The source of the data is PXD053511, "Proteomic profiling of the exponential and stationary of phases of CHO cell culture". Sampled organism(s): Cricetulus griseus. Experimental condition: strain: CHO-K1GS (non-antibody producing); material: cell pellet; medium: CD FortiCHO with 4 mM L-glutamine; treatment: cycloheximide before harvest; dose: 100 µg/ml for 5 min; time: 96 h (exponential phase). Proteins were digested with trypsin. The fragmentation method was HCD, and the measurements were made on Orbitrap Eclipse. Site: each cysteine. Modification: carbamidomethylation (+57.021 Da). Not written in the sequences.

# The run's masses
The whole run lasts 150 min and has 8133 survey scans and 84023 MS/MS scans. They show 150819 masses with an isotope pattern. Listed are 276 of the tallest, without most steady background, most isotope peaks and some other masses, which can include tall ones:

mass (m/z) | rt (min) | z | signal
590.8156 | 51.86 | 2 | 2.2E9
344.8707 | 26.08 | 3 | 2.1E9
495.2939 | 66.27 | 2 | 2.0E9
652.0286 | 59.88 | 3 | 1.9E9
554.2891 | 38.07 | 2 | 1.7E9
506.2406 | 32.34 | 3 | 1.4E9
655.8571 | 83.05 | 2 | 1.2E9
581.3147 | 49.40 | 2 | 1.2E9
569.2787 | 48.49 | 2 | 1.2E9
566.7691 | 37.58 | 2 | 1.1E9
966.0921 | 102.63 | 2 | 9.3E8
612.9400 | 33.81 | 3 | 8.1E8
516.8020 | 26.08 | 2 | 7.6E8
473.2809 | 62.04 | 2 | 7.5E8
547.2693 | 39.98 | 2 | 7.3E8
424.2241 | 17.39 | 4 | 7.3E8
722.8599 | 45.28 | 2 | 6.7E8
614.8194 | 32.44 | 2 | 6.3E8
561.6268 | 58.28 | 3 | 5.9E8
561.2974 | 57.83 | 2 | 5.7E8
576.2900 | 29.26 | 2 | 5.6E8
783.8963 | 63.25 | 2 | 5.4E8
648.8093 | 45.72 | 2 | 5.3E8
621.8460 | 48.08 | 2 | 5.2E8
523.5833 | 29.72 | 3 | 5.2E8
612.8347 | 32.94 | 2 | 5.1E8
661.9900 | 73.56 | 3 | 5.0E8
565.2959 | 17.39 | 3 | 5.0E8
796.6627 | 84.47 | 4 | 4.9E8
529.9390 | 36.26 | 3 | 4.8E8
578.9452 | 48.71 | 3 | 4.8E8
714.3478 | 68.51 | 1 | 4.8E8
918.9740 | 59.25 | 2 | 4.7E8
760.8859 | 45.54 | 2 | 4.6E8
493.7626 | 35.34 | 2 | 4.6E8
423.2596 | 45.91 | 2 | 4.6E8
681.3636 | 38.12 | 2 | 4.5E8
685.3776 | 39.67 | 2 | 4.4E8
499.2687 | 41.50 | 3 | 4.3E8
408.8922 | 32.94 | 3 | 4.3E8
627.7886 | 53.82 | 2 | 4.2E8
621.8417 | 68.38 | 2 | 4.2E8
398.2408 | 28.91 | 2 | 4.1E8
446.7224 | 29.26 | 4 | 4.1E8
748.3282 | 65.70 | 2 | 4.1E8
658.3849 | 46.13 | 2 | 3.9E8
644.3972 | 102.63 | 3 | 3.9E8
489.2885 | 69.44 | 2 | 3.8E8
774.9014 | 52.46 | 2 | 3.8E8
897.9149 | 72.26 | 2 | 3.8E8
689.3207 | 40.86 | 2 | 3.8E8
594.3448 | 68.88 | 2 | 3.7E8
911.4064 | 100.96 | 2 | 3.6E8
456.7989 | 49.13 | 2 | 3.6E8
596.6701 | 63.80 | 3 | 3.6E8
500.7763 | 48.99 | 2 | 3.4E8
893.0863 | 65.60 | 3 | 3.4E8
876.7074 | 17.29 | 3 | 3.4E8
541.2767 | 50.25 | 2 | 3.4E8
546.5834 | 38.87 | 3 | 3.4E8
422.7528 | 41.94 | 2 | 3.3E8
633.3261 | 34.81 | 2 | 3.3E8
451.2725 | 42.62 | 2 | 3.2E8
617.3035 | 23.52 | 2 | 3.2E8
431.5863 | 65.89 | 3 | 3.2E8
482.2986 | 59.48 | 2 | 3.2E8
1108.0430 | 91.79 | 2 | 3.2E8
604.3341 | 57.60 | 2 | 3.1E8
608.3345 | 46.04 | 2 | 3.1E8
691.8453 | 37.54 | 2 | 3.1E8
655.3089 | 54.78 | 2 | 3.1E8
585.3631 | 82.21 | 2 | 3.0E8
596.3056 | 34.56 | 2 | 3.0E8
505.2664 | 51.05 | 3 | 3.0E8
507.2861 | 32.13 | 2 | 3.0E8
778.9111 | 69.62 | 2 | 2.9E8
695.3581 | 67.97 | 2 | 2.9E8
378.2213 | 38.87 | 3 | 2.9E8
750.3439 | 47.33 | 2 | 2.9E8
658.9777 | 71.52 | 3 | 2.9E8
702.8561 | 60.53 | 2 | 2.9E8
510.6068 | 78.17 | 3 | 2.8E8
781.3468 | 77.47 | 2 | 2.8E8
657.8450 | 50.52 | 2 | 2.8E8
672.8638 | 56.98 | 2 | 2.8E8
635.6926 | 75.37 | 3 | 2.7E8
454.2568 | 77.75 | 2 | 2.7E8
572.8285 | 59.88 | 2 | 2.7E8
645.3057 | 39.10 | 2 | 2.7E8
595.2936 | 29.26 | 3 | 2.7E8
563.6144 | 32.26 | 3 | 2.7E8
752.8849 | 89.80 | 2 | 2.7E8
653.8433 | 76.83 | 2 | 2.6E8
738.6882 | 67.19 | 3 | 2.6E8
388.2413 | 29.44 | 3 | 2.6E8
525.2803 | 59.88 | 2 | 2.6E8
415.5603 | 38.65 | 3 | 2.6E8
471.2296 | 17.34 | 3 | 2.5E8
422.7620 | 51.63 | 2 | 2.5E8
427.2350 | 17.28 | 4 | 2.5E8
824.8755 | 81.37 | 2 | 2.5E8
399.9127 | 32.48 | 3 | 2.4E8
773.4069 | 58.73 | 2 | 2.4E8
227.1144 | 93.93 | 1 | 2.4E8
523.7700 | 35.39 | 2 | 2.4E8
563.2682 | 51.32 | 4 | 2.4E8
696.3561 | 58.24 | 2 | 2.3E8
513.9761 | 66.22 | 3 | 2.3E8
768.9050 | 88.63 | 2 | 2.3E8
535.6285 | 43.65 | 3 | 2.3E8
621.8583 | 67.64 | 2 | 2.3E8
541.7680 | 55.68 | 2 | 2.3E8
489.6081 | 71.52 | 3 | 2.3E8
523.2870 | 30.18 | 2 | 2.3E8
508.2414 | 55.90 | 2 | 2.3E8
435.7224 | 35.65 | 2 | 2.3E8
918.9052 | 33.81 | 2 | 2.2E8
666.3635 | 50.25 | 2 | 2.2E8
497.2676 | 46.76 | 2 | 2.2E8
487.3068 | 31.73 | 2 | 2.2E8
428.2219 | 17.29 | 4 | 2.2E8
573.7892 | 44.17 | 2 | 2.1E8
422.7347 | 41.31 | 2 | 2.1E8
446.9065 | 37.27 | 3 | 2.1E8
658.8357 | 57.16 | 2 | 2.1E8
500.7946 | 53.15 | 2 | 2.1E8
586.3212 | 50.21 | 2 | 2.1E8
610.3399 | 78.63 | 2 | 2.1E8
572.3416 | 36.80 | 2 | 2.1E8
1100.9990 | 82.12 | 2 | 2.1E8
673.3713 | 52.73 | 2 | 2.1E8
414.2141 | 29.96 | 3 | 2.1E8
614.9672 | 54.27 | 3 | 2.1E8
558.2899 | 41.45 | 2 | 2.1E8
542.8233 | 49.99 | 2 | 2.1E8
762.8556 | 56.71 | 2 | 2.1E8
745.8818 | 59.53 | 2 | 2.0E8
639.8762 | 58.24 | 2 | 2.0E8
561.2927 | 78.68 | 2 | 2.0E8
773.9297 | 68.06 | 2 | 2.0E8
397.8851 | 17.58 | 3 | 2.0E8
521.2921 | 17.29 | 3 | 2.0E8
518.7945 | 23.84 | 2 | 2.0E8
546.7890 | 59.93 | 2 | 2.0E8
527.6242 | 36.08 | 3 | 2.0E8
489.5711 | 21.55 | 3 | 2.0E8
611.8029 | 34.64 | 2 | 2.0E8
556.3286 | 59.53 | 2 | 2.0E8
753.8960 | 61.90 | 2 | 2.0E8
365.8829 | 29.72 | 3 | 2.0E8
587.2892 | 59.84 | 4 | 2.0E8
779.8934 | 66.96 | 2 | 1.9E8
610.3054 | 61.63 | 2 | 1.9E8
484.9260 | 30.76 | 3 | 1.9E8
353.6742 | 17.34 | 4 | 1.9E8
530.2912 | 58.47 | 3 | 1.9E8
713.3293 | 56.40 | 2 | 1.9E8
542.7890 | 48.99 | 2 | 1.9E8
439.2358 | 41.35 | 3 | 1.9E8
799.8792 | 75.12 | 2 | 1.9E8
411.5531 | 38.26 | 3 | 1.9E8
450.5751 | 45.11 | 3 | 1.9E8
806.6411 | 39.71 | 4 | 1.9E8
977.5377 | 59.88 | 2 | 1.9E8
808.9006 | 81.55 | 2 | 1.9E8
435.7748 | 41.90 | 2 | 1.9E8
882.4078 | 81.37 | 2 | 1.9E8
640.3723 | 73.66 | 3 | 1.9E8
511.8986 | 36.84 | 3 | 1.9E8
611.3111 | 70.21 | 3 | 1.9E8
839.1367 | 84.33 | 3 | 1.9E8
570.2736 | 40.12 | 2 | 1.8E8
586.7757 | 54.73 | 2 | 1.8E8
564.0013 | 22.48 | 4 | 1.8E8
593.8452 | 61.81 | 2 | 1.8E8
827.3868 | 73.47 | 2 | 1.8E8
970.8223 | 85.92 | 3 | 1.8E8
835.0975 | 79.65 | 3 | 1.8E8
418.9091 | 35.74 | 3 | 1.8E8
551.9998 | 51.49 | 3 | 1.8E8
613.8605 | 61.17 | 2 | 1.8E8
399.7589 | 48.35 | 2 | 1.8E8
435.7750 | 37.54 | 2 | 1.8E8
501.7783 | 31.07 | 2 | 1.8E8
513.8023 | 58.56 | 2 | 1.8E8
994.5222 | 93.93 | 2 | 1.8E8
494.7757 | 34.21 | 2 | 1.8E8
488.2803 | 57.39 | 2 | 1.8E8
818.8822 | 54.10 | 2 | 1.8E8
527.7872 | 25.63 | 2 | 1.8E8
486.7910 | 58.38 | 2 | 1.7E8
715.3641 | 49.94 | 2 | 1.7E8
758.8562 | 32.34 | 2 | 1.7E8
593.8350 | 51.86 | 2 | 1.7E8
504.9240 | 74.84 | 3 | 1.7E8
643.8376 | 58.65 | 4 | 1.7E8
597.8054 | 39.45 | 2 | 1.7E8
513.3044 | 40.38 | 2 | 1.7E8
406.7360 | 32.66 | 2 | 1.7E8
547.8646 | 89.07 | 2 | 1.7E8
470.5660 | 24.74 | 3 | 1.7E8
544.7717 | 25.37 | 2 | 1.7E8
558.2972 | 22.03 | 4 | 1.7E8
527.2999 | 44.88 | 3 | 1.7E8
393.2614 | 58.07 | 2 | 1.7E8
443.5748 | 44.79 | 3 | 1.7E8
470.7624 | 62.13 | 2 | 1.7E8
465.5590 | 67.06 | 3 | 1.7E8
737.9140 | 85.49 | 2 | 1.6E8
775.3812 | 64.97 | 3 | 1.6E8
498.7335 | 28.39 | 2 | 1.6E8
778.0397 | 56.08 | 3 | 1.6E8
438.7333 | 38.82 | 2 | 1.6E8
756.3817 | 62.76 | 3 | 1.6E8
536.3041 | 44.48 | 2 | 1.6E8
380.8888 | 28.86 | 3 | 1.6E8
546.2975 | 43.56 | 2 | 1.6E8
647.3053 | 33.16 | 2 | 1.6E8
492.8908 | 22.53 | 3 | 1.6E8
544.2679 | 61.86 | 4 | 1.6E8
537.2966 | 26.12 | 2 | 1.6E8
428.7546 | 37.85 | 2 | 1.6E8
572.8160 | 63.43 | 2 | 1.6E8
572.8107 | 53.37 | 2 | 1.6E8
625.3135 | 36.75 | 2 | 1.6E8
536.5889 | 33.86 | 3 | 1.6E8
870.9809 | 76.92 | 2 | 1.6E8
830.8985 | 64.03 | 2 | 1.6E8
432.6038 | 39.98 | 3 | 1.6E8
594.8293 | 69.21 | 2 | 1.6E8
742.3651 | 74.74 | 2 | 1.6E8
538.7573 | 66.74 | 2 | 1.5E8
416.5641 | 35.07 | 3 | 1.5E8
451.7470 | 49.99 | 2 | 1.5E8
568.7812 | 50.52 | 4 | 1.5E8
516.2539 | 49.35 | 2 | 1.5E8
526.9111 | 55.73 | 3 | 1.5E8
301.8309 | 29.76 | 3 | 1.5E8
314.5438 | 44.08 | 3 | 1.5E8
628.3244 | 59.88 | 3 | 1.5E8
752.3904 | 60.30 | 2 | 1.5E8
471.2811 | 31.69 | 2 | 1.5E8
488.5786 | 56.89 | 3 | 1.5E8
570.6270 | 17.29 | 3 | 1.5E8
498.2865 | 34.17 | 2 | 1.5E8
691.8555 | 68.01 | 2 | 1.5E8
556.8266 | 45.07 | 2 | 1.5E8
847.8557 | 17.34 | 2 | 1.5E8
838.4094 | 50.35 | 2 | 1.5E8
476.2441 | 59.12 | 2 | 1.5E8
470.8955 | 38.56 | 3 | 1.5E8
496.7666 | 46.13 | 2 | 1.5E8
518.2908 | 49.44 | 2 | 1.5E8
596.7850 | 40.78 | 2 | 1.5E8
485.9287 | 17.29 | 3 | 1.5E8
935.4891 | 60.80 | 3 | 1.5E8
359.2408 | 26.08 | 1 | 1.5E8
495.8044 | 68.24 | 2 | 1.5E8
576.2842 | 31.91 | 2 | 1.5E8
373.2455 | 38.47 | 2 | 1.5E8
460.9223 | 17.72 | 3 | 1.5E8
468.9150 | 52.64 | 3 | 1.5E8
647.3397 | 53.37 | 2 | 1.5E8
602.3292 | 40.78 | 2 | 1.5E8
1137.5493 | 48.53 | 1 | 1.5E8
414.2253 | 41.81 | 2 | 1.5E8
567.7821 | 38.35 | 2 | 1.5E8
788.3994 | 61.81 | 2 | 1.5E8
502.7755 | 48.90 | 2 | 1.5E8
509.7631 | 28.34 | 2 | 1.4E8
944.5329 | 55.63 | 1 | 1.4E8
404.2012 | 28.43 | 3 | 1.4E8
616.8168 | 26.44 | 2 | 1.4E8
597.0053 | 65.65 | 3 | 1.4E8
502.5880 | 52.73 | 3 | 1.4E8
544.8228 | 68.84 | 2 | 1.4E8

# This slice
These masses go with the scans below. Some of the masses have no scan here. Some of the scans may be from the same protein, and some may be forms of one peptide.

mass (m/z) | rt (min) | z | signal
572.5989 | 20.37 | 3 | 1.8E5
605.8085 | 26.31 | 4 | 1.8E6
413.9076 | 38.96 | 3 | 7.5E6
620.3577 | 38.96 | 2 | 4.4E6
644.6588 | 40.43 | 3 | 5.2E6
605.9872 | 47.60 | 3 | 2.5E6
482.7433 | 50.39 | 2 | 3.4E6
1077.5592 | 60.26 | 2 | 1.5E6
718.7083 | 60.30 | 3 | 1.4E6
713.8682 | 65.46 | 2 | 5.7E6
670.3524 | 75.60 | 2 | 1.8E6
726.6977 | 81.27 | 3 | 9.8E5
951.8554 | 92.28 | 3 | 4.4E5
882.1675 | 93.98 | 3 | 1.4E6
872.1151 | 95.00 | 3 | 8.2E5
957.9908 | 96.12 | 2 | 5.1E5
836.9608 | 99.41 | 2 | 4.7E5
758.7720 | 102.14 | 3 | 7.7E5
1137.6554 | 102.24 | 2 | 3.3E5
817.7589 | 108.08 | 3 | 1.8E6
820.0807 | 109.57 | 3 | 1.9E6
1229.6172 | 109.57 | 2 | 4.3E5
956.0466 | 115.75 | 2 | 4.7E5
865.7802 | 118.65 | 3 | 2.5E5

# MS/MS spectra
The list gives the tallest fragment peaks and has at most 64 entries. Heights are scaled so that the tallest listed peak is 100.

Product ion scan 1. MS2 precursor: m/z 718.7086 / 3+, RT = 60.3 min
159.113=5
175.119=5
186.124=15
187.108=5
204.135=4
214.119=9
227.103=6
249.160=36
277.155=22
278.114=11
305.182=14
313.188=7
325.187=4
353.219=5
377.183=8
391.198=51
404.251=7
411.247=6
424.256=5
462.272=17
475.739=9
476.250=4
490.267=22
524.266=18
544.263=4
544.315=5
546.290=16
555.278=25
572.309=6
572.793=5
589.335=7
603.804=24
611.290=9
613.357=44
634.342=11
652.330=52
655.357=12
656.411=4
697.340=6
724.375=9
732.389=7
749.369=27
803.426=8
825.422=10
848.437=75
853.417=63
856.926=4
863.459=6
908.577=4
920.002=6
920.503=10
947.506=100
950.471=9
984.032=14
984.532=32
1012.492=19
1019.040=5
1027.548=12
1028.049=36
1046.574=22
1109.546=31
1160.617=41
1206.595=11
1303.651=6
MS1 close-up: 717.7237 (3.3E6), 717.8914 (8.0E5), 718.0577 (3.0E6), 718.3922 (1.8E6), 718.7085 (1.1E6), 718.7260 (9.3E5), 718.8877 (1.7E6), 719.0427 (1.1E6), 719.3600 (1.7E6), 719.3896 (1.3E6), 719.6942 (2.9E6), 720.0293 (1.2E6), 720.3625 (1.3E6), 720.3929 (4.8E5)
Candidate: LAASVPESPLGGSGGAASVPSAGSK
Assignment confidence: 0.60
Other possibilities: none in contention
Explained peaks:
325.187  b4-H2O
424.256  b5-H2O
546.290  y6
732.389  y8
803.426  y9
856.926  y20²⁺
947.506  b10-H2O
1012.492  y24-NH3²⁺
Probably mixed in: LYNVVVDTEVTGK (2+, m/z 718.89): y2 204.135, b2 277.155, y3 305.182, b3 391.198, y4 404.251, b4 490.267, b5 589.335, y6 634.342, y7 749.369, y8 848.437, y10 1046.574, y11 1160.617

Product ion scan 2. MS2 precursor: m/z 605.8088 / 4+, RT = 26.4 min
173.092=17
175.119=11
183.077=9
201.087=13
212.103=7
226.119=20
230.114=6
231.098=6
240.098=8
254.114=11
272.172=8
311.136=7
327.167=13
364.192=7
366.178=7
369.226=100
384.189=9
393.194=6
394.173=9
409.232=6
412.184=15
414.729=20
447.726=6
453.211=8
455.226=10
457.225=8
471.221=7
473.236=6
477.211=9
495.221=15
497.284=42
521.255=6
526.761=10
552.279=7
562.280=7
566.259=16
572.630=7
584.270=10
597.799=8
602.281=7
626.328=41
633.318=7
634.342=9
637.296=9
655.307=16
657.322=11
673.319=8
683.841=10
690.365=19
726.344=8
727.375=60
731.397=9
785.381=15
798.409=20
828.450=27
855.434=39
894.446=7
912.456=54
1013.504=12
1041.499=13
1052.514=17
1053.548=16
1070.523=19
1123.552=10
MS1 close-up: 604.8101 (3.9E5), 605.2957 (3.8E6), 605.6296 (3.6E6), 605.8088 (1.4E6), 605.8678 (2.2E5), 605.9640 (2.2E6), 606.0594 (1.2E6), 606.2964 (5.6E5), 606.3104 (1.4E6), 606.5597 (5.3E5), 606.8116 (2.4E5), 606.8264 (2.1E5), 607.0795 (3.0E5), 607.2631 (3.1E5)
Candidate: LREEEQQQPQTPQPPPQPHR
Assignment confidence: 0.99
Other possibilities: none in contention
Explained peaks:
175.119  y1
327.167  int PQT
384.189  b6-H2O²⁺
393.194  b6²⁺
409.232  y3
414.729  y7²⁺
455.226  int QPQT
457.225  b7²⁺
521.255  b8²⁺
552.279  int PQTPQ
634.342  y5
657.322  b5
690.365  y12²⁺
731.397  y6
785.381  b6
828.450  y7
1041.499  b8
1123.552  b19²⁺
Probably mixed in: EAAGTTAAAGTGGATEQPPR (3+, m/z 605.30): b2 201.087, y2 272.172, y3 369.226, y4 497.284, b7 602.281, y5 626.328, b8 673.319, y6 727.375, y7 798.409, y8 855.434, y9 912.456, y10 1013.504, y11 1070.523

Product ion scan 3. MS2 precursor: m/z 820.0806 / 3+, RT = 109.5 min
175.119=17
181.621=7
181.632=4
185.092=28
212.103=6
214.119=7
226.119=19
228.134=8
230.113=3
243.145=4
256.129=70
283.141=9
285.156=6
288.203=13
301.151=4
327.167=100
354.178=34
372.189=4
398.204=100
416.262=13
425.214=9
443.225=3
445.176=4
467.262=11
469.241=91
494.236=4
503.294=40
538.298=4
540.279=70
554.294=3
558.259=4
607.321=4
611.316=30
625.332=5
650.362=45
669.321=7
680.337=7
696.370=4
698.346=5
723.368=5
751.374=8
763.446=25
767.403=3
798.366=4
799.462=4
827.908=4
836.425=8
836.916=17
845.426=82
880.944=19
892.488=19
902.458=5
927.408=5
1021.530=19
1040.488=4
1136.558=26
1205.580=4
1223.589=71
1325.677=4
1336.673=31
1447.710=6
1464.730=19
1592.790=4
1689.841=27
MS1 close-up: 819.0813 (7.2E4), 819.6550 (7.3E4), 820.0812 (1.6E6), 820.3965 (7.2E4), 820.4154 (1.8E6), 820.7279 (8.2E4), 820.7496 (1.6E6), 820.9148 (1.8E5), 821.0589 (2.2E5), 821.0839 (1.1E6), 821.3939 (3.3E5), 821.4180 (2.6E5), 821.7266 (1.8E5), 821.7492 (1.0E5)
Candidate: (+42.01)-AAAAAAAASAPQQLSDEELFSQLR
Assignment confidence: 0.99
Other possibilities: none in contention
Explained peaks:
175.119  y1
185.092  b2
212.103  int AAS-H2O
214.119  int AAA
226.119  int PQ
228.134  a3
230.113  int AAS
243.145  y4-H2O²⁺
256.129  b3
285.156  int AAAA
288.203  y2
301.151  int AAAS
327.167  b4
354.178  int PQQ
398.204  b5
416.262  y3
425.214  int APQQ
467.262  int PQQL
469.241  b6
503.294  y4
540.279  b7
554.294  int PQQLS
611.316  b8
650.362  y5
669.321  int PQQLSD
680.337  b9-H2O
698.346  b9
751.374  b10-H2O
763.446  y6
836.425  y14-H2O²⁺
836.916  y14-NH3²⁺
845.426  y14²⁺
880.944  y15²⁺
892.488  y7
1021.530  y8
1136.558  y9
1205.580  y10-H2O
1223.589  y10
1336.673  y11
1447.710  y12-NH3
1464.730  y12
1592.790  y13
1689.841  y14

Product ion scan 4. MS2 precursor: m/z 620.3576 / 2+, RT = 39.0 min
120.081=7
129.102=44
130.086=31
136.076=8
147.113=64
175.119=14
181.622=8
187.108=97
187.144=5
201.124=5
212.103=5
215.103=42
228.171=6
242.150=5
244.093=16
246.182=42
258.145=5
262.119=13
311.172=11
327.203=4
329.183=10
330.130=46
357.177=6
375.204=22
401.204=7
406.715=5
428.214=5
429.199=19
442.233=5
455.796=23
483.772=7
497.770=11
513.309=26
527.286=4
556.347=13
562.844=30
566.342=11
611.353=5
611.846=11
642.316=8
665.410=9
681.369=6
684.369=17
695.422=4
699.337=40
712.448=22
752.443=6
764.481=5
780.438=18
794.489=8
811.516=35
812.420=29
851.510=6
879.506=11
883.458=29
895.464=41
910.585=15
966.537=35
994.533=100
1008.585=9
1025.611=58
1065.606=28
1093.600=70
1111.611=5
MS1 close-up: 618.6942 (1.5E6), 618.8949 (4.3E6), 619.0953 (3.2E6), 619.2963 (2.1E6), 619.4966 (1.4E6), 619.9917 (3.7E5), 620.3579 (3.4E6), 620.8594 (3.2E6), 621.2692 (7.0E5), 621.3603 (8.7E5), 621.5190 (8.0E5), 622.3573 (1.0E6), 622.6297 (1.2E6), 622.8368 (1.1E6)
Candidate: DVDVVRPNVVK
Assignment confidence: 0.99
Other possibilities: none in contention
Explained peaks:
129.102  y1-H2O
130.086  y1-NH3
147.113  y1
187.108  a2
212.103  int PN
215.103  b2
228.171  y2-H2O
246.182  y2
311.172  int PNV
330.130  b3
401.204  a4
429.199  b4
455.796  y8²⁺
497.770  b9²⁺
513.309  y9²⁺
556.347  y5
562.844  y10²⁺
611.353  precursor-H2O²⁺
611.846  precursor-NH3²⁺
684.369  b6
695.422  y6-NH3
712.448  y6
794.489  y7-NH3
811.516  y7
895.464  b8
910.585  y8
966.537  a9
994.533  b9
1008.585  y9-NH3
1025.611  y9
1065.606  a10
1093.600  b10

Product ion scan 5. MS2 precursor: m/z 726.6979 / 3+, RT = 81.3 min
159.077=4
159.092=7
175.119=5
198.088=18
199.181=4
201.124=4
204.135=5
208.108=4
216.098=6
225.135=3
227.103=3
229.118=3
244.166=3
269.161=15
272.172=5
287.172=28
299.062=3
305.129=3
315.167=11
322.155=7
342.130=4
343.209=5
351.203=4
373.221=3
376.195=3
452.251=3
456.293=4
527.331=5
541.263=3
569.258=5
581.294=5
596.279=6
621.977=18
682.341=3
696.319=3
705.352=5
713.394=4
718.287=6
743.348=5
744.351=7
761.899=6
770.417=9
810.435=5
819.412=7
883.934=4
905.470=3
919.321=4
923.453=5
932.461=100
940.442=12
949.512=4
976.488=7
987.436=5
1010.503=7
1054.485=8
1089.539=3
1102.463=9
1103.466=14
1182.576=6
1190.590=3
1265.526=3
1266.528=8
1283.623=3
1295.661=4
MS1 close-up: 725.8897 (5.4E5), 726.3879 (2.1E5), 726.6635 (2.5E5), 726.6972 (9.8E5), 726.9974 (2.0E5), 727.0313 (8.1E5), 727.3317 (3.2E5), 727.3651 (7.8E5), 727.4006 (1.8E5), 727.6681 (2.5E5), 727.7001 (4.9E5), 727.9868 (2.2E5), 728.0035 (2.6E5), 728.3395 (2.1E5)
Candidate: GTGVPEDGGLLKNPFDETFGK
Assignment confidence: 0.99
Other possibilities: none in contention
Explained peaks:
159.077  b2
198.088  b3-H2O
204.135  y2
216.098  b3
227.103  int PE
287.172  a4
315.167  b4
342.130  int PED
351.203  y3
452.251  y4
541.263  b6
569.258  int PEDGGL
581.294  y5
696.319  y6
761.899  y14²⁺
819.412  y15²⁺
883.934  y16²⁺
923.453  y17-H2O²⁺
932.461  y17²⁺
940.442  y8
1010.503  y19²⁺
1054.485  y9
1089.539  precursor²⁺
1182.576  y10
1295.661  y11
Probably mixed in: MDTDLETMDLDQGGEALAPR (3+, m/z 726.66): y1 175.119, y2 272.172, y3 343.209, y4 456.293, y5 527.331, y7 713.394, y8 770.417

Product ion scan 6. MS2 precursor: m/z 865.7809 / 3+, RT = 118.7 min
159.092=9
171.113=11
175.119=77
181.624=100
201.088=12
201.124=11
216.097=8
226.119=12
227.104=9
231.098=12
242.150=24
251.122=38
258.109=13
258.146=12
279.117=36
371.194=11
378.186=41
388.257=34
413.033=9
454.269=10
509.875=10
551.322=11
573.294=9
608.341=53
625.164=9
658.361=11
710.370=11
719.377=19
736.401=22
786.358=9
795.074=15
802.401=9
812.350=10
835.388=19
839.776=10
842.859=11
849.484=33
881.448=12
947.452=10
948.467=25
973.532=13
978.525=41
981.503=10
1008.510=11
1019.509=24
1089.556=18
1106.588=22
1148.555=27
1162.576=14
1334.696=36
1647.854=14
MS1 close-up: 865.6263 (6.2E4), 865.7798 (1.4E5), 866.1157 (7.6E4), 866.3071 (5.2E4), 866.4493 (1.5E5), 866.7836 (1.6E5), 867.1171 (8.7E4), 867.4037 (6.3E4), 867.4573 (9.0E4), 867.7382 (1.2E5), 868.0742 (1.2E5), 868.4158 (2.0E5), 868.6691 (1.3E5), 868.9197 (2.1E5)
Candidate: MFVMTGPALAEIDLQELQGYLQK
Assignment confidence: 0.99
Other possibilities: none in contention
Explained peaks:
201.088  int AE
226.119  int GPA
242.150  int LQ
251.122  a2
258.109  int QE
258.146  y2-NH3
279.117  b2
371.194  int LQE
378.186  b3
388.257  y3
551.322  y4
608.341  y5
719.377  y6-NH3
736.401  y6
835.388  b8
849.484  y7
948.467  b9
978.525  y8
1019.509  b10
1089.556  y9-NH3
1106.588  y9
1148.555  b11
1334.696  y11
1647.854  y14

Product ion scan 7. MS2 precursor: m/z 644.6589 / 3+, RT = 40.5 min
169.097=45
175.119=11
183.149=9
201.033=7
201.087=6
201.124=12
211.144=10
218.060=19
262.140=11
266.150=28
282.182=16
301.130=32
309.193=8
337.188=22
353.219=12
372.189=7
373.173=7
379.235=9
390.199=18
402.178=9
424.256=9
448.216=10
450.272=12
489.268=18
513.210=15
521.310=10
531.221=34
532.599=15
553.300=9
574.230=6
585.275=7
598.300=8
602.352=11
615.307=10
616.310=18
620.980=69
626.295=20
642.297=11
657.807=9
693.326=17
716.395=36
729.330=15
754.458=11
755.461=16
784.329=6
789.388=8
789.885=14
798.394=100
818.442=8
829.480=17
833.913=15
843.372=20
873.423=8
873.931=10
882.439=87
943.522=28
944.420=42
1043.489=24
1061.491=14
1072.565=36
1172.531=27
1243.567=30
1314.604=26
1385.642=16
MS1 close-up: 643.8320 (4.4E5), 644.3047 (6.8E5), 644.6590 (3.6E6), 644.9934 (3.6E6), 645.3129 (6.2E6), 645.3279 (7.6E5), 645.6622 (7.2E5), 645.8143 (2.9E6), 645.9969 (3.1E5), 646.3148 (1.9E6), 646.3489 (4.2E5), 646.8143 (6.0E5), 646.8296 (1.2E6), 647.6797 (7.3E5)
Candidate: APPAPLAAAEVTNSGHSGER
Assignment confidence: 0.99
Other possibilities: none in contention
Explained peaks:
169.097  b2
175.119  y1
183.149  int PL-CO
201.087  int AE
201.124  int VT
211.144  int PL
266.150  b3
282.182  int APL
309.193  a4
337.188  b4
353.219  int APLA
379.235  int PAPL
424.256  int PLAAA
448.216  y4
450.272  int PAPLA
521.310  int PAPLAA
553.300  int PLAAAE
585.275  y5
620.980  y19³⁺
642.297  y6
657.807  y13²⁺
693.326  y14²⁺
729.330  y7
789.388  y16-H2O²⁺
789.885  y16-NH3²⁺
798.394  y16²⁺
833.913  y17²⁺
843.372  y8
873.931  y18-NH3²⁺
882.439  y18²⁺
944.420  y9
1043.489  y10
1172.531  y11
1243.567  y12
1314.604  y13
1385.642  y14
Probably mixed in: GCENLNLVQDK (2+, m/z 645.31): b2 218.060, y2 262.140, y3 390.199, y4 489.268, b5 574.230, y5 602.352, y6 716.395, y7 829.480, y8 943.522, y9 1072.565

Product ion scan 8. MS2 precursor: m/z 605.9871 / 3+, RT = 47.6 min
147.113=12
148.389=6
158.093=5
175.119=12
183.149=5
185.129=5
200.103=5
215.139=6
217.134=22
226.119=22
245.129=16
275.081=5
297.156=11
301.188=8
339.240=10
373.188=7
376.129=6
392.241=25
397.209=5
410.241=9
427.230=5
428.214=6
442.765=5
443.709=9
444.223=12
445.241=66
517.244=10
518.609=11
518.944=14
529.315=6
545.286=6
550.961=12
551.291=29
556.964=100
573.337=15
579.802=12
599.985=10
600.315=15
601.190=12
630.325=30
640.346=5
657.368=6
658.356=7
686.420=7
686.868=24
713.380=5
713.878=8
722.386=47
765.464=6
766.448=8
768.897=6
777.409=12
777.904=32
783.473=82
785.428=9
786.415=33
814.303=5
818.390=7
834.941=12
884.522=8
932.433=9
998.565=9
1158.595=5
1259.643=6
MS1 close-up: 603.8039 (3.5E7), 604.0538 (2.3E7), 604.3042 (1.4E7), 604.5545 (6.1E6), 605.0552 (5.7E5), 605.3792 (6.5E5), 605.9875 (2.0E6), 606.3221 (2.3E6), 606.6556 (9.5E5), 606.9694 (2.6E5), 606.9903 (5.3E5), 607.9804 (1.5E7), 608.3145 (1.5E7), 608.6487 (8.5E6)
Candidate: FPQALTCNTPLKPSNK
Assignment confidence: 0.99
Other possibilities: none in contention
Explained peaks:
147.113  y1
185.129  int AL
200.103  int QA
215.139  int LT
217.134  a2
226.119  int PQ
245.129  b2
275.081  int CN
297.156  int PQA
339.240  int PLK
373.188  b3
376.129  int TCN
392.241  y7²⁺
410.241  int PQAL
427.230  y4-H2O
428.214  y4-NH3
442.765  y8²⁺
444.223  b4
445.241  y4
556.964  y15³⁺
573.337  y5
579.802  y10²⁺
599.985  precursor-H2O³⁺
600.315  precursor-NH3³⁺
630.325  y11²⁺
640.346  b6-H2O
658.356  b6
686.420  y6
686.868  y12²⁺
713.380  y13-H2O²⁺
713.878  y13-NH3²⁺
722.386  y13²⁺
765.464  y7-H2O
766.448  y7-NH3
777.409  y14-H2O²⁺
777.904  y14-NH3²⁺
783.473  y7
786.415  y14²⁺
818.390  b7
834.941  y15²⁺
884.522  y8
932.433  b8
998.565  y9
1158.595  y10
1259.643  y11

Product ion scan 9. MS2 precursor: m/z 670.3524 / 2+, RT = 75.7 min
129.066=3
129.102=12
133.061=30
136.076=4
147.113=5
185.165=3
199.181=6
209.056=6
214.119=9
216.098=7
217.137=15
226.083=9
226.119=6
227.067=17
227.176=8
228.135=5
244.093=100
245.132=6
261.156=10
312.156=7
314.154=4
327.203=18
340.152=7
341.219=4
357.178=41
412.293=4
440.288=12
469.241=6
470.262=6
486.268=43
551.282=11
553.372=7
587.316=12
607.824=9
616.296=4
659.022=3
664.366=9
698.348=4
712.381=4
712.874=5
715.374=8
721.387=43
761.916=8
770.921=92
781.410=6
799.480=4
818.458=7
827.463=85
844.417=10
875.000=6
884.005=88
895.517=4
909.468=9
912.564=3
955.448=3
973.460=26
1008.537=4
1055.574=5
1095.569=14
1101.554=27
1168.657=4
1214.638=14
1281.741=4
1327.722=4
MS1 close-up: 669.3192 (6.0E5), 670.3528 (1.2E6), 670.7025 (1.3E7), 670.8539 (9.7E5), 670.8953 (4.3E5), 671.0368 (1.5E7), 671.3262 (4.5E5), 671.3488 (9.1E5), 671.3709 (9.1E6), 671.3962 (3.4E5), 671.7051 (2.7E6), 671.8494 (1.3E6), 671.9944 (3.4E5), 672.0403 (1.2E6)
Candidate: MLSVQEAASYLK
Assignment confidence: 0.90
Other possibilities: none in contention
Explained peaks:
129.102  y1-H2O
136.076  imm. Y
147.113  y1
217.137  a2
245.132  b2
314.154  b3-H2O
781.410  y7
909.468  y8
1008.537  y9
1095.569  y10
Probably mixed in: DQLIVNLLKEEQTPQNK (3+, m/z 670.70): b2 244.093, y2 261.156, b3 357.178, b4 470.262, y4 486.268, y5 587.316, y6 715.374, y7 844.417, y8 973.460, y9 1101.554, y10 1214.638, y11 1327.722

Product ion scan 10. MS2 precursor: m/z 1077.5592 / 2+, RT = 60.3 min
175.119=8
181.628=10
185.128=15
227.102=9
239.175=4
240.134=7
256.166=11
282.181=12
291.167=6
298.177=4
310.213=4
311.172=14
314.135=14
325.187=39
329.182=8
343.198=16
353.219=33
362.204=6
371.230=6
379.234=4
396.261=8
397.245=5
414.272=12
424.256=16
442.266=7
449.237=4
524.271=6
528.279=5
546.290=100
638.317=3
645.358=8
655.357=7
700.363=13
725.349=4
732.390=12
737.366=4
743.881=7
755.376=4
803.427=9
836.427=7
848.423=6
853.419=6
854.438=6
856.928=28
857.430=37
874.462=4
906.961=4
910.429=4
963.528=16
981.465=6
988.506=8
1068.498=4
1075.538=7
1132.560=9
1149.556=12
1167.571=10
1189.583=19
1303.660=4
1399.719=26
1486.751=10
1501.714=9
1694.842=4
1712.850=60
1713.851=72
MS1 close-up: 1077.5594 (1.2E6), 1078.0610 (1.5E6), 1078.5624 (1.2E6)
Candidate: LAASVPESPLGGSGGAASVPSAGSK
Assignment confidence: 0.99
Other possibilities: none in contention
Explained peaks:
185.128  b2
227.102  int PE
256.166  b3
291.167  y3
298.177  int SPL
314.135  int PES
325.187  b4-H2O
329.182  int AASV
343.198  b4
362.204  y4
414.272  a5
424.256  b5-H2O
442.266  b5
449.237  y5
524.271  int PESPL
528.279  y6-H2O
546.290  y6
645.358  y7
700.363  y17²⁺
732.390  y8
743.881  y18²⁺
803.427  y9
856.928  y20²⁺
857.430  y10-NH3
874.462  y10
988.506  y12
1075.538  y13
1132.560  y14
1189.583  y15
1399.719  y17
1486.751  y18
1694.842  y20-H2O
1712.850  y20
1713.851  y20 iso1

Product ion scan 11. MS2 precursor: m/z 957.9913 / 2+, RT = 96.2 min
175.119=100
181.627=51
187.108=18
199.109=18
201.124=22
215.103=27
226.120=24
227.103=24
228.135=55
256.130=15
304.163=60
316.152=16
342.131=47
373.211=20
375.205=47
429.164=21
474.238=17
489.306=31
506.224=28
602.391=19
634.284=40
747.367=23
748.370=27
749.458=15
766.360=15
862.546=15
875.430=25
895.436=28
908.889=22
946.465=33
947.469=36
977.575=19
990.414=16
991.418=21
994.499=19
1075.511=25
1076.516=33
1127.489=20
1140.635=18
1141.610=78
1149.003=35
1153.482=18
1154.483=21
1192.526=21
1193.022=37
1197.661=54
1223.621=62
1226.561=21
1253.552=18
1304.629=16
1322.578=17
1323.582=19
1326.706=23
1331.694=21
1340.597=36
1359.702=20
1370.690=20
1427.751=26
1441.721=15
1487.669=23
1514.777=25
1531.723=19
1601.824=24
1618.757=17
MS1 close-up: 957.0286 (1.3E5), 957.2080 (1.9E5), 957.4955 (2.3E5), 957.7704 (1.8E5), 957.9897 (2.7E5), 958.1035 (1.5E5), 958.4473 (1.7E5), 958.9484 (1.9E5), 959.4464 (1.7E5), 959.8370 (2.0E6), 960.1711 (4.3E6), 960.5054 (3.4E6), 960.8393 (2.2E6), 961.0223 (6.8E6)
Candidate: VDVSSTEGYDLFITQLK
Assignment confidence: 0.99
Other possibilities: none in contention
Explained peaks:
187.108  a2
215.103  b2
489.306  y4
602.391  y5
749.458  y6
862.546  y7
977.575  y8
1140.635  y9
1197.661  y10
1326.706  y11
1427.751  y12
1514.777  y13
1601.824  y14

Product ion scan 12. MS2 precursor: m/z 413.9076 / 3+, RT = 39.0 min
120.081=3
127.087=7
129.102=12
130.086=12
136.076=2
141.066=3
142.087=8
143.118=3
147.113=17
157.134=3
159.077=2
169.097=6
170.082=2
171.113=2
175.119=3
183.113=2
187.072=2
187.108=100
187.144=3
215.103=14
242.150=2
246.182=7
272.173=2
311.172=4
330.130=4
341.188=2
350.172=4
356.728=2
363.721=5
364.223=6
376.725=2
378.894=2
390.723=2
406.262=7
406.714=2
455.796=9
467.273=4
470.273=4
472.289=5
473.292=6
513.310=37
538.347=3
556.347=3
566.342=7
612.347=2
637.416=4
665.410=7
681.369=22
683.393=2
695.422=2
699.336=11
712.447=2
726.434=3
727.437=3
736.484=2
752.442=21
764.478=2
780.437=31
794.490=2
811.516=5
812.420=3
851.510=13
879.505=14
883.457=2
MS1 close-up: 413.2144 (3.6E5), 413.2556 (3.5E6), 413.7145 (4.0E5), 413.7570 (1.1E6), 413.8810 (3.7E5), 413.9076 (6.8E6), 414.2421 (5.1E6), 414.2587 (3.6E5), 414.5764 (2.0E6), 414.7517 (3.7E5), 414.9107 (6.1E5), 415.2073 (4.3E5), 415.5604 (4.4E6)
The same neutral mass as scan 4, in a different charge state and at about the same time. The peaks in common include scan 4's b3, y1, y2, y5, y6, y7, y8²⁺ and y9²⁺.
Candidate: DVDVVRPNVVK
Assignment confidence: 0.99
Other possibilities: none in contention
Explained peaks:
129.102  y1-H2O
130.086  y1-NH3
147.113  y1
187.108  a2
215.103  b2
246.182  y2
311.172  int PNV
330.130  b3
356.728  y6²⁺
406.262  y7²⁺
455.796  y8²⁺
467.273  int VRPN
470.273  int DVVR
513.310  y9²⁺
556.347  y5
695.422  y6-NH3
712.447  y6
794.490  y7-NH3
811.516  y7

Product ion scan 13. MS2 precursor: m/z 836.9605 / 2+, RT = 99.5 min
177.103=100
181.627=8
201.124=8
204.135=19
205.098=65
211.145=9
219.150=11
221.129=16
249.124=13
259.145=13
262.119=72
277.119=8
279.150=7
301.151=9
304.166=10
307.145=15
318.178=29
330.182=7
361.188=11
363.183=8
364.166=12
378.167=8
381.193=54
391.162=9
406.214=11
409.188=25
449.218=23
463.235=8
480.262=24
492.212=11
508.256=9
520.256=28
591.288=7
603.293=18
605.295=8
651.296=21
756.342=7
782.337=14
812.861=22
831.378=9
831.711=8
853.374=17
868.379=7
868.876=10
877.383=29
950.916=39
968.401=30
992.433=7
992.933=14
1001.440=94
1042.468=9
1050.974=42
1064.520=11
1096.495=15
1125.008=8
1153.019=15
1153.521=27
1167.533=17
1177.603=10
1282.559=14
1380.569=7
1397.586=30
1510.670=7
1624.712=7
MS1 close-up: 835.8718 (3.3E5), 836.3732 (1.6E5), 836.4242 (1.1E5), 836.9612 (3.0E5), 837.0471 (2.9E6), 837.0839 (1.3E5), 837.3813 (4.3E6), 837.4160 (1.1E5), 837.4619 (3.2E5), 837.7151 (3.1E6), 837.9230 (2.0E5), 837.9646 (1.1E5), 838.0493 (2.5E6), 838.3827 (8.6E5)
Candidate: VSPLVLFSNLPMNNK
Assignment confidence: 0.60
Other possibilities: none in contention
Explained peaks:
603.293  y5
1064.520  y9
1177.603  y10

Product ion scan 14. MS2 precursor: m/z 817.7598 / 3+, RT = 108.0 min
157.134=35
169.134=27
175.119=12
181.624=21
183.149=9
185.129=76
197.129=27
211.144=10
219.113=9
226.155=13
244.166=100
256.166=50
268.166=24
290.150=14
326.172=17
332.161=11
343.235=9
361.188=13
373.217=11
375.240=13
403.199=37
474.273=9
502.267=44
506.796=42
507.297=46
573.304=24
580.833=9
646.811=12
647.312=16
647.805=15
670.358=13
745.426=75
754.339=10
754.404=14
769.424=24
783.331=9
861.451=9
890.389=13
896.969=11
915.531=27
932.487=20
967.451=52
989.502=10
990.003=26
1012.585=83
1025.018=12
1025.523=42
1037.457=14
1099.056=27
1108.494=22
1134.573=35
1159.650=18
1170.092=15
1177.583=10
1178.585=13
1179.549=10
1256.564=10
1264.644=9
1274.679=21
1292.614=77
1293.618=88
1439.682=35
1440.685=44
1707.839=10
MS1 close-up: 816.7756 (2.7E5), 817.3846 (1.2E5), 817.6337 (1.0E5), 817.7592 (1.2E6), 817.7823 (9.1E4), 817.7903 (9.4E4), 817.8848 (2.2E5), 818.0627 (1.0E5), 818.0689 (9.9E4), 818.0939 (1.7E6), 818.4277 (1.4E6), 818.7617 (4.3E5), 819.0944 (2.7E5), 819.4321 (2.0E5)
Candidate: not identified

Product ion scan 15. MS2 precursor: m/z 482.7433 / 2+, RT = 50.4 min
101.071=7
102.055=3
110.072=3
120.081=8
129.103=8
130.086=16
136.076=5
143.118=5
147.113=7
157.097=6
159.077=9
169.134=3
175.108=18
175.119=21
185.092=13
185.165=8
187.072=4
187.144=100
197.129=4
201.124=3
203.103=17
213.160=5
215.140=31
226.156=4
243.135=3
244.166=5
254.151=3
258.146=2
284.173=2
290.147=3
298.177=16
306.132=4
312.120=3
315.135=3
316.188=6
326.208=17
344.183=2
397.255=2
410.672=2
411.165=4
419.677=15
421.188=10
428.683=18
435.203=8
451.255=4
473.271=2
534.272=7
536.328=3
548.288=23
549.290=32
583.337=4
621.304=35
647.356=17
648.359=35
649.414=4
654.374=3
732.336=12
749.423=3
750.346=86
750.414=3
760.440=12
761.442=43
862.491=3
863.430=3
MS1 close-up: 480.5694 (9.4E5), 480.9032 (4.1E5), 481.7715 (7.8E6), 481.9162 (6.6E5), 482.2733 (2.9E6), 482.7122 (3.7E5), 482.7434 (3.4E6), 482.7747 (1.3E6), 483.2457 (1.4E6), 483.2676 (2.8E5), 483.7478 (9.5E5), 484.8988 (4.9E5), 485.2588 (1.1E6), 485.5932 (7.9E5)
Candidate: TLESLMDR
Assignment confidence: 0.99
Other possibilities: none in contention
Explained peaks:
102.055  imm. E
175.119  y1
187.144  a2
197.129  b2-H2O
201.124  int SL
215.140  b2
243.135  int LE
290.147  y2
316.188  a3
344.183  b3
421.188  y3
534.272  y4
621.304  y5
732.336  y6-H2O
750.346  y6
863.430  y7
Probably mixed in: TTLVIMER (2+, m/z 481.77): b2 203.103, y3 435.203, y4 548.288, y5 647.356, y6 760.440

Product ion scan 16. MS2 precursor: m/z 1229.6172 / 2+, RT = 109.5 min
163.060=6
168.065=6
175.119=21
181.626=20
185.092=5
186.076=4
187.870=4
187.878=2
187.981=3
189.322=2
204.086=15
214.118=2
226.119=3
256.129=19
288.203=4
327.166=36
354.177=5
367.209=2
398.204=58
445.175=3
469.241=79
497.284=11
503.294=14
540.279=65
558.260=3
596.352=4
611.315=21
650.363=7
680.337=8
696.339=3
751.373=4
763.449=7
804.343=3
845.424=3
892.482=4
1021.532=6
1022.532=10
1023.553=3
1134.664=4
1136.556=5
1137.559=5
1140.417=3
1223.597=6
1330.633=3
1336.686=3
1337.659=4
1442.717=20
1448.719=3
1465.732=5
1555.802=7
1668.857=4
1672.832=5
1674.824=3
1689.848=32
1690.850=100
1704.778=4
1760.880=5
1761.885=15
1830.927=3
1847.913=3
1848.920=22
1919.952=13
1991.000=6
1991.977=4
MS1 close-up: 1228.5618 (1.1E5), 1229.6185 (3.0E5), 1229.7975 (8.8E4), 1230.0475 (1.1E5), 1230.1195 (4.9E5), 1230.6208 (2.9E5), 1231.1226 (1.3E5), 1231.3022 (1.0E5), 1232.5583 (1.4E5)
The same neutral mass as scan 3, in a different charge state and at about the same time. Shared peaks include scan 3's y6, y7, y8, y9, y10, y11, y14 and y14²⁺.
Candidate: (+42.01)-AAAAAAAASAPQQLSDEELFSQLR
Assignment confidence: 0.99
Other possibilities: none in contention
Explained peaks:
175.119  y1
185.092  b2
214.118  int AAA
226.119  int PQ
256.129  b3
288.203  y2
327.166  b4
354.177  int PQQ
398.204  b5
469.241  b6
503.294  y4
540.279  b7
611.315  b8
650.363  y5
680.337  b9-H2O
751.373  b10-H2O
763.449  y6
845.424  y14²⁺
892.482  y7
1021.532  y8
1136.556  y9
1137.559  y9 iso1
1223.597  y10
1336.686  y11
1672.832  y14-NH3
1689.848  y14
1760.880  y15
1847.913  y16

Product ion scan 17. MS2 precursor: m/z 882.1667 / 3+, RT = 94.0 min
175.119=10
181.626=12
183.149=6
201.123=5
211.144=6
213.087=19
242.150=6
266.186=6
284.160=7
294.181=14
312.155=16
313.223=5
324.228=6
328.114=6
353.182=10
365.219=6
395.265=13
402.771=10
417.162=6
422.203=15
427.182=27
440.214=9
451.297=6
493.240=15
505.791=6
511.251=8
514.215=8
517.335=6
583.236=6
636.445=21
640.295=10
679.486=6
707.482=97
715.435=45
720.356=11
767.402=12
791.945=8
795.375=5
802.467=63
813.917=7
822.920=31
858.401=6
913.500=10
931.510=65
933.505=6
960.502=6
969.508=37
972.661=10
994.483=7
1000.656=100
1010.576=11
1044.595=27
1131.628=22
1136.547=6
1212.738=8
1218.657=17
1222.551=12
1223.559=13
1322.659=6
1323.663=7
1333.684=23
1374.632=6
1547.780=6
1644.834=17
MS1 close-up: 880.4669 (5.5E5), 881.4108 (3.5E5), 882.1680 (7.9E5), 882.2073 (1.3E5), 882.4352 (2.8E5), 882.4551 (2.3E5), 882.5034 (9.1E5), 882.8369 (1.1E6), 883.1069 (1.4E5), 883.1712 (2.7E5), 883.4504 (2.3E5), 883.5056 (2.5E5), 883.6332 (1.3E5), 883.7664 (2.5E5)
Candidate: KLAPLLAPPVPDVDSSLESPTGSLLK
Assignment confidence: 0.99
Other possibilities: none in contention
Explained peaks:
183.149  int PL-CO
201.123  int SL
211.144  int PL
213.087  int PD
294.181  int PPV
312.155  int VPD
313.223  b3
324.228  int PLL
365.219  int APPV
395.265  int LAPL
402.771  b8²⁺
417.162  int DVDS
427.182  int PDVD
451.297  b9²⁺
514.215  int PDVDS
517.335  y5
636.445  b6
679.486  a7
707.482  b7
715.435  y7
791.945  b16-H2O²⁺
802.467  y8
813.917  y16-H2O²⁺
822.920  y16²⁺
913.500  y9-H2O
931.510  y9
960.502  y19-H2O²⁺
969.508  y19²⁺
972.661  a10
1000.656  b10
1044.595  y10
1131.628  y11
1212.738  b12
1218.657  y12
1333.684  y13
1547.780  y15
1644.834  y16

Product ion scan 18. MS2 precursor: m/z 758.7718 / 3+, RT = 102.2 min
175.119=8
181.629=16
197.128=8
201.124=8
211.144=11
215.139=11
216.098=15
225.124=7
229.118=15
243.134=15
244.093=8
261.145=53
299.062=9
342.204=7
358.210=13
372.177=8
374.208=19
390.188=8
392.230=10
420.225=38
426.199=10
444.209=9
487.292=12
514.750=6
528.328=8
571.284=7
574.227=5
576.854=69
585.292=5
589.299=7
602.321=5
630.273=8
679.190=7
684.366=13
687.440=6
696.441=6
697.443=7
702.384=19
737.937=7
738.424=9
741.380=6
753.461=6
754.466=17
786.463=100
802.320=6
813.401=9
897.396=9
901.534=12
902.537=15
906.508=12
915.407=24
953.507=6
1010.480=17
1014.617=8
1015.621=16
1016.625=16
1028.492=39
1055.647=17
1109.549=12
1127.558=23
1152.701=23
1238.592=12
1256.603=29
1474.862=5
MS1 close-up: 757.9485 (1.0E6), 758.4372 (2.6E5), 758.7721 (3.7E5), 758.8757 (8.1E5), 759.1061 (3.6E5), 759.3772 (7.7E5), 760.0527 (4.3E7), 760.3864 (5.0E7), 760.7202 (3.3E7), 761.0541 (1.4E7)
Candidate: SQPLYLPPGPAPPSALLSGVALK selected as M+1
Assignment confidence: 0.90
Other possibilities: none in contention
Explained peaks:
216.098  b2
374.208  int PLY
420.225  int PPGPA
487.292  int PLYL
528.328  y11²⁺
571.284  b5-H2O
576.854  y12²⁺
589.299  b5
684.366  b6-H2O
687.440  y7
702.384  b6
737.937  y16²⁺
786.463  y17²⁺
953.507  b9
1055.647  y11
1152.701  y12
1474.862  y16
Probably mixed in: AGDTVGEGDLLVELE (2+, m/z 758.88): b3 244.093, y2 261.145, y3 390.188, b5 444.209, b7 630.273, b9 802.320, b10 915.407, b11 1028.492, b12 1127.558, b13 1256.603

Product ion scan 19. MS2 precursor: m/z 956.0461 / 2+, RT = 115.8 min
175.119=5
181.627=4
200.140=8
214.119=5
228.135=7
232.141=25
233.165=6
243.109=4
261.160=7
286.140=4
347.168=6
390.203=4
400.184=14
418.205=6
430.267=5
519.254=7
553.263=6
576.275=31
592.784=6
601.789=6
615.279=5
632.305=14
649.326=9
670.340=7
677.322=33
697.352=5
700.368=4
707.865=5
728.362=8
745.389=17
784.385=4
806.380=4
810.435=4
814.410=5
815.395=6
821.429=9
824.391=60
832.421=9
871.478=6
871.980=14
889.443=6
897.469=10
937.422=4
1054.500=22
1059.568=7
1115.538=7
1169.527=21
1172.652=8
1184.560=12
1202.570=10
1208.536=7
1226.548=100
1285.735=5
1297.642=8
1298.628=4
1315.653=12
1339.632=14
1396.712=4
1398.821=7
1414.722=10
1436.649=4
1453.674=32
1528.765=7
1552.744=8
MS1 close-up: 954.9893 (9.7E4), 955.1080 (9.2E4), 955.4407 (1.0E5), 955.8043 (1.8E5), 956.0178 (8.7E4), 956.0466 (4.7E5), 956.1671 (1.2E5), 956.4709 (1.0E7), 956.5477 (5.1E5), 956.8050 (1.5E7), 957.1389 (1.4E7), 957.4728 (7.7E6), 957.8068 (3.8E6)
Candidate: DLNGILLLDTALQTPVSK
Assignment confidence: 0.90
Other possibilities: none in contention
Explained peaks:
400.184  b4
430.267  y4
1059.568  y10
1172.652  y11
1285.735  y12
1398.821  y13
Probably mixed in: LFENQLSGPESLVNIGDVMFTGTADGR (3+, m/z 956.47): y1 175.119, y2 232.141, b2 261.160, y3 347.168, b3 390.203, y4 418.205, y5 519.254, y6 576.275, b5 632.305, y7 677.322, b6 745.389, y8 824.391, b7 832.421, b8 889.443, y10 1054.500, b10 1115.538, y11 1169.527, b11 1202.570, y12 1226.548, b12 1315.653, y13 1339.632, b13 1414.722, y14 1453.674, b14 1528.765, y15 1552.744

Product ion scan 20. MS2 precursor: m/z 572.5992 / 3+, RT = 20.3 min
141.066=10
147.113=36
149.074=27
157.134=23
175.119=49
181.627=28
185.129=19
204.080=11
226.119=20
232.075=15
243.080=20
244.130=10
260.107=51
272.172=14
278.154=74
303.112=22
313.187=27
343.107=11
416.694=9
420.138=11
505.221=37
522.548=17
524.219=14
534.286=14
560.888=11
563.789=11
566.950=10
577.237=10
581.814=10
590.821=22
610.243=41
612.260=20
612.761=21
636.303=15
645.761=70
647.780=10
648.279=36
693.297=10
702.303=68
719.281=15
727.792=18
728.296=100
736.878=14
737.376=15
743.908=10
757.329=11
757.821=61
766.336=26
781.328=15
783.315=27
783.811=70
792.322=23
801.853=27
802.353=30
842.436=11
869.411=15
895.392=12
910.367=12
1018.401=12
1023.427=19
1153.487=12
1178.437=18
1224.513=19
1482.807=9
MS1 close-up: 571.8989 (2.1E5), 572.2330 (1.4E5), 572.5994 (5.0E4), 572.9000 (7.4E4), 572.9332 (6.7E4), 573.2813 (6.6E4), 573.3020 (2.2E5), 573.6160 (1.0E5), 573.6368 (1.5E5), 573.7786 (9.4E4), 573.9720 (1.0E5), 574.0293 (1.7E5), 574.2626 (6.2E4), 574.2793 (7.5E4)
Candidate: LAQLAGDHECGSSSQR
Assignment confidence: 0.99
Other possibilities: none in contention
Explained peaks:
157.134  a2
175.119  y1
185.129  b2
313.187  b3
524.219  y9²⁺
610.243  y11²⁺
645.761  y12²⁺
693.297  y13-H2O²⁺
702.303  y13²⁺
757.329  y14-H2O²⁺
757.821  y14-NH3²⁺
766.336  y14²⁺
781.328  y7
801.853  y15²⁺
802.353  y15²⁺ iso1
910.367  y8

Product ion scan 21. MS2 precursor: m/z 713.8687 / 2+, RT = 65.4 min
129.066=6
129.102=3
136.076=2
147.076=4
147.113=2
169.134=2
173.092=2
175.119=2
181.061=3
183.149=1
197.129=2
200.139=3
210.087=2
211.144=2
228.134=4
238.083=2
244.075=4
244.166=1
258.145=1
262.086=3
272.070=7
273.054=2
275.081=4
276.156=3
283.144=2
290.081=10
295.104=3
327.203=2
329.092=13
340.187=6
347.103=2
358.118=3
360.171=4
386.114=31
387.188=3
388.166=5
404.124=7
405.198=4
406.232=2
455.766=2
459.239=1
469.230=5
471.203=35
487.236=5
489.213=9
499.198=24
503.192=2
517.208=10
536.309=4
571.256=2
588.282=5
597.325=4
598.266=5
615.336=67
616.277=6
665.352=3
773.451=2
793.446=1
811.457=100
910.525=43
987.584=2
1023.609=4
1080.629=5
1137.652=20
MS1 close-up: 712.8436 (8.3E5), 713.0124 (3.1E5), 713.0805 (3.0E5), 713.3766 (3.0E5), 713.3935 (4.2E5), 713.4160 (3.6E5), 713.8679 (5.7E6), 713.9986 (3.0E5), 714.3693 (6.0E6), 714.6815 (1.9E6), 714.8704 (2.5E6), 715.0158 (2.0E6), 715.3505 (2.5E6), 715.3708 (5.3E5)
Candidate: ECGGIVPVPLEEK
Assignment confidence: 0.99
Other possibilities: none in contention
Explained peaks:
129.102  y1-H2O
147.113  y1
169.134  int VP-CO
183.149  int PL-CO
197.129  int VP
211.144  int PL
228.134  int GGI
258.145  y2-H2O
262.086  a2
272.070  b2-H2O
275.081  int CGG
276.156  y2
290.081  b2
327.203  int GGIV
329.092  b3-H2O
340.187  int PLE
347.103  b3
386.114  b4-H2O
387.188  y3-H2O
388.166  int CGGI
404.124  b4
405.198  y3
406.232  y7²⁺
455.766  y8²⁺
469.230  int PLEE
489.213  a5
499.198  b5-H2O
517.208  b5
536.309  int PVPLE
588.282  a6
597.325  y5-H2O
598.266  b6-H2O
615.336  y5
616.277  b6
665.352  int PVPLEE
793.446  y7-H2O
811.457  y7
910.525  y8
1023.609  y9
1080.629  y10
1137.652  y11

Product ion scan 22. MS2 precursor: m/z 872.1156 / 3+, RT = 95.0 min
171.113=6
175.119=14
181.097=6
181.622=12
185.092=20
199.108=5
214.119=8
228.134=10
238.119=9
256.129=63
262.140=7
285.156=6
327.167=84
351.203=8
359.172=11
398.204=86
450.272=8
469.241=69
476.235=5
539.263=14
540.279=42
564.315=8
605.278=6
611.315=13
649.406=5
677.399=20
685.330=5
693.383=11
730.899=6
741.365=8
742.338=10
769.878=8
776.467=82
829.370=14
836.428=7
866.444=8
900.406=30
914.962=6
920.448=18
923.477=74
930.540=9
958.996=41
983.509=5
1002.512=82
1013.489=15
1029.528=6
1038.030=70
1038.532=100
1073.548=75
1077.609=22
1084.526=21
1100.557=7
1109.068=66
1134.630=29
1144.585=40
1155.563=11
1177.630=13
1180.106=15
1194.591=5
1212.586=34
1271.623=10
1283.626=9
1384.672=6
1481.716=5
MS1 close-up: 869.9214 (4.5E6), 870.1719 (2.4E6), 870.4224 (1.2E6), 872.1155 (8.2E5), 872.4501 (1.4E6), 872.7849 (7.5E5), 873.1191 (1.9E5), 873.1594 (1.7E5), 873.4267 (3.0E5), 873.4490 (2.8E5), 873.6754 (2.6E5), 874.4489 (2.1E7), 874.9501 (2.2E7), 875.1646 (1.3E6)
Compared with scan 3, this peptide measures about 156.11 Da heavier. The peaks in common include scan 3's b2, b3, b4, b5, b6, b7, b8 and y1. Moved by the same mass, divided by the ion's charge: scan 3's y8 to 1177.630 (y9 here), y14²⁺ to 923.477 (y15²⁺ here), y15²⁺ to 958.996 (y16²⁺ here).
Candidate: (+42.01)-AAAAAAAASAPQQLSDEELFSQLRR
Assignment confidence: 0.99
Other possibilities: none in contention
Explained peaks:
175.119  y1
185.092  b2
214.119  int AAA
228.134  a3
238.119  b3-H2O
256.129  b3
285.156  int AAAA
327.167  b4
398.204  b5
469.241  b6
540.279  b7
611.315  b8
866.444  b11
914.962  y15-NH3²⁺
923.477  y15²⁺
958.996  y16²⁺
1002.512  y17²⁺
1038.030  y18²⁺
1038.532  y18²⁺ iso1
1073.548  y19²⁺
1100.557  y20-NH3²⁺
1109.068  y20²⁺
1144.585  y21²⁺
1177.630  y9
1180.106  y22²⁺

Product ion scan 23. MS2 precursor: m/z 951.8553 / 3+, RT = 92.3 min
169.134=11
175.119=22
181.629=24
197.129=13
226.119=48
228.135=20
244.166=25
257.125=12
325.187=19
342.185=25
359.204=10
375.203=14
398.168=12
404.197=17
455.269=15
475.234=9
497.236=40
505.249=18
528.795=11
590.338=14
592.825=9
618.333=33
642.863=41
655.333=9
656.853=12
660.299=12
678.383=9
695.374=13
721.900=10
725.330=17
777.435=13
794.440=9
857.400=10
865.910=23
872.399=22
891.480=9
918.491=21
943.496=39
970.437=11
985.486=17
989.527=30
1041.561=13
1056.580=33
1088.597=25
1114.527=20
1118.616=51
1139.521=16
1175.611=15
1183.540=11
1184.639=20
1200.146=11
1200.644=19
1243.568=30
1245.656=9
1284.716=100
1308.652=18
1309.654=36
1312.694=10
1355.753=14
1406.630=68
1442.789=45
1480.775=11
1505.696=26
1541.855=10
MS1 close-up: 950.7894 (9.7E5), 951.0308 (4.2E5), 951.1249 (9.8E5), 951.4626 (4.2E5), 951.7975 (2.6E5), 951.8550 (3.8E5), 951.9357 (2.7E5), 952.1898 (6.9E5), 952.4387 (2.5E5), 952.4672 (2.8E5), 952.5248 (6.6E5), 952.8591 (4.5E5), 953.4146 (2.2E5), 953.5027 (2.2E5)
Candidate: LPMLYPEVIQQVSAPVVASTTQEKPK
Assignment confidence: 0.98
Other possibilities: none in contention
Explained peaks:
169.134  int PV-CO
197.129  int PV
228.135  int QV
244.166  y2
257.125  int QQ
342.185  b3
455.269  b4
505.249  int PMLY
590.338  a5
618.333  b5
642.863  y12²⁺
678.383  y13²⁺
695.374  int PEVIQQ
721.900  y14²⁺
918.491  y8
943.496  b8
989.527  y9
1056.580  b9
1088.597  y10
1118.616  y21²⁺
1184.639  b10
1200.146  y22²⁺
1200.644  y22²⁺ iso1
1284.716  y12
1312.694  b11
1355.753  y13
1442.789  y14
1541.855  y15
Probably mixed in: GDPQVYEELFSYACPK (2+, m/z 951.94): b4 398.168, y3 404.197, y4 475.234, b5 497.236, b6 660.299, y6 725.330, y7 872.399, y8 985.486, y9 1114.527, y10 1243.568, y11 1406.630, y12 1505.696

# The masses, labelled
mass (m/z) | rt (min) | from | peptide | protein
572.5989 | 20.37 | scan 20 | LAQLAGDHECGSSSQR | Lemd3
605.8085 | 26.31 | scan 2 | LREEEQQQPQTPQPPPQPHR | Lemd3
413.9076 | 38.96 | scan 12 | DVDVVRPNVVK | Small ribosomal subunit protein bS6m (A0A8C2LKA2)
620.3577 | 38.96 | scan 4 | DVDVVRPNVVK | Small ribosomal subunit protein bS6m (A0A8C2LKA2)
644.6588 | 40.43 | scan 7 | APPAPLAAAEVTNSGHSGER | Lemd3
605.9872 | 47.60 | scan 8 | FPQALTCNTPLKPSNK | Lemd3
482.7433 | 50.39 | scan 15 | TLESLMDR | Small ribosomal subunit protein bS6m (A0A8C2LKA2)
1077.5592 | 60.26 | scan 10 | LAASVPESPLGGSGGAASVPSAGSK | Lemd3
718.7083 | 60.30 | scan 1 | LAASVPESPLGGSGGAASVPSAGSK (uncertain) | Lemd3, if the peptide is right
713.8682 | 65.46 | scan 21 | ECGGIVPVPLEEK | Small ribosomal subunit protein bS6m (A0A8C2LKA2)
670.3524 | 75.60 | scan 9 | MLSVQEAASYLK | Lemd3
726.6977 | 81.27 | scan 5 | GTGVPEDGGLLKNPFDETFGK | Lemd3
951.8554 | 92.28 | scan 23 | LPMLYPEVIQQVSAPVVASTTQEKPK | Birc6
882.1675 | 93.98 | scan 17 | KLAPLLAPPVPDVDSSLESPTGSLLK | Lemd3
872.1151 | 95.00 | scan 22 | (+42.01)-AAAAAAAASAPQQLSDEELFSQLRR | Lemd3
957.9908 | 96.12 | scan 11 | VDVSSTEGYDLFITQLK | Birc6
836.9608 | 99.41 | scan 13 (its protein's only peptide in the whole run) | VSPLVLFSNLPMNNK (uncertain) | CUNH2orf49, if the peptide is right (rests on one peptide)
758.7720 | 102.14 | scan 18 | SQPLYLPPGPAPPSALLSGVALK selected as M+1 | Prrc2a
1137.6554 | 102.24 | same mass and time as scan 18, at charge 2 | SQPLYLPPGPAPPSALLSGVALK selected as M+1 | Prrc2a
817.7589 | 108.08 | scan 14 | not assigned | -
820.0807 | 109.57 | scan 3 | (+42.01)-AAAAAAAASAPQQLSDEELFSQLR | Lemd3
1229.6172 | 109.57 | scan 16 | (+42.01)-AAAAAAAASAPQQLSDEELFSQLR | Lemd3
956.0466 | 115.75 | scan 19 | DLNGILLLDTALQTPVSK | Birc6
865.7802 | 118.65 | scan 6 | MFVMTGPALAEIDLQELQGYLQK | Anapc2

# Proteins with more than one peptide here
- Scans 2, 3, 5, 7, 8, 9, 10, 16, 17, 20 and 22: 10 peptides of Inner nuclear membrane protein Man1 (Lemd3, A0A9J7F616). These scans cover residues 2-26, 49-68, 125-149, 194-213, 396-421, 532-552, 572-599 and 909-924 of its 945 residues. Scan 1 may belong here too.
- Scans 4, 12, 15 and 21: 3 peptides of Small ribosomal subunit protein bS6m (A0A8C2LKA2). These scans cover residues 25-32, 85-95 and 104-116 of its 125 residues.
- Scans 11, 19 and 23: 3 peptides of Dual E2 ubiquitin-conjugating enzyme/E3 ubiquitin-protein ligase BIRC6 (Birc6, A0A9J7GBH6). These scans cover residues 150-167, 192-208 and 4102-4127 of its 4879 residues.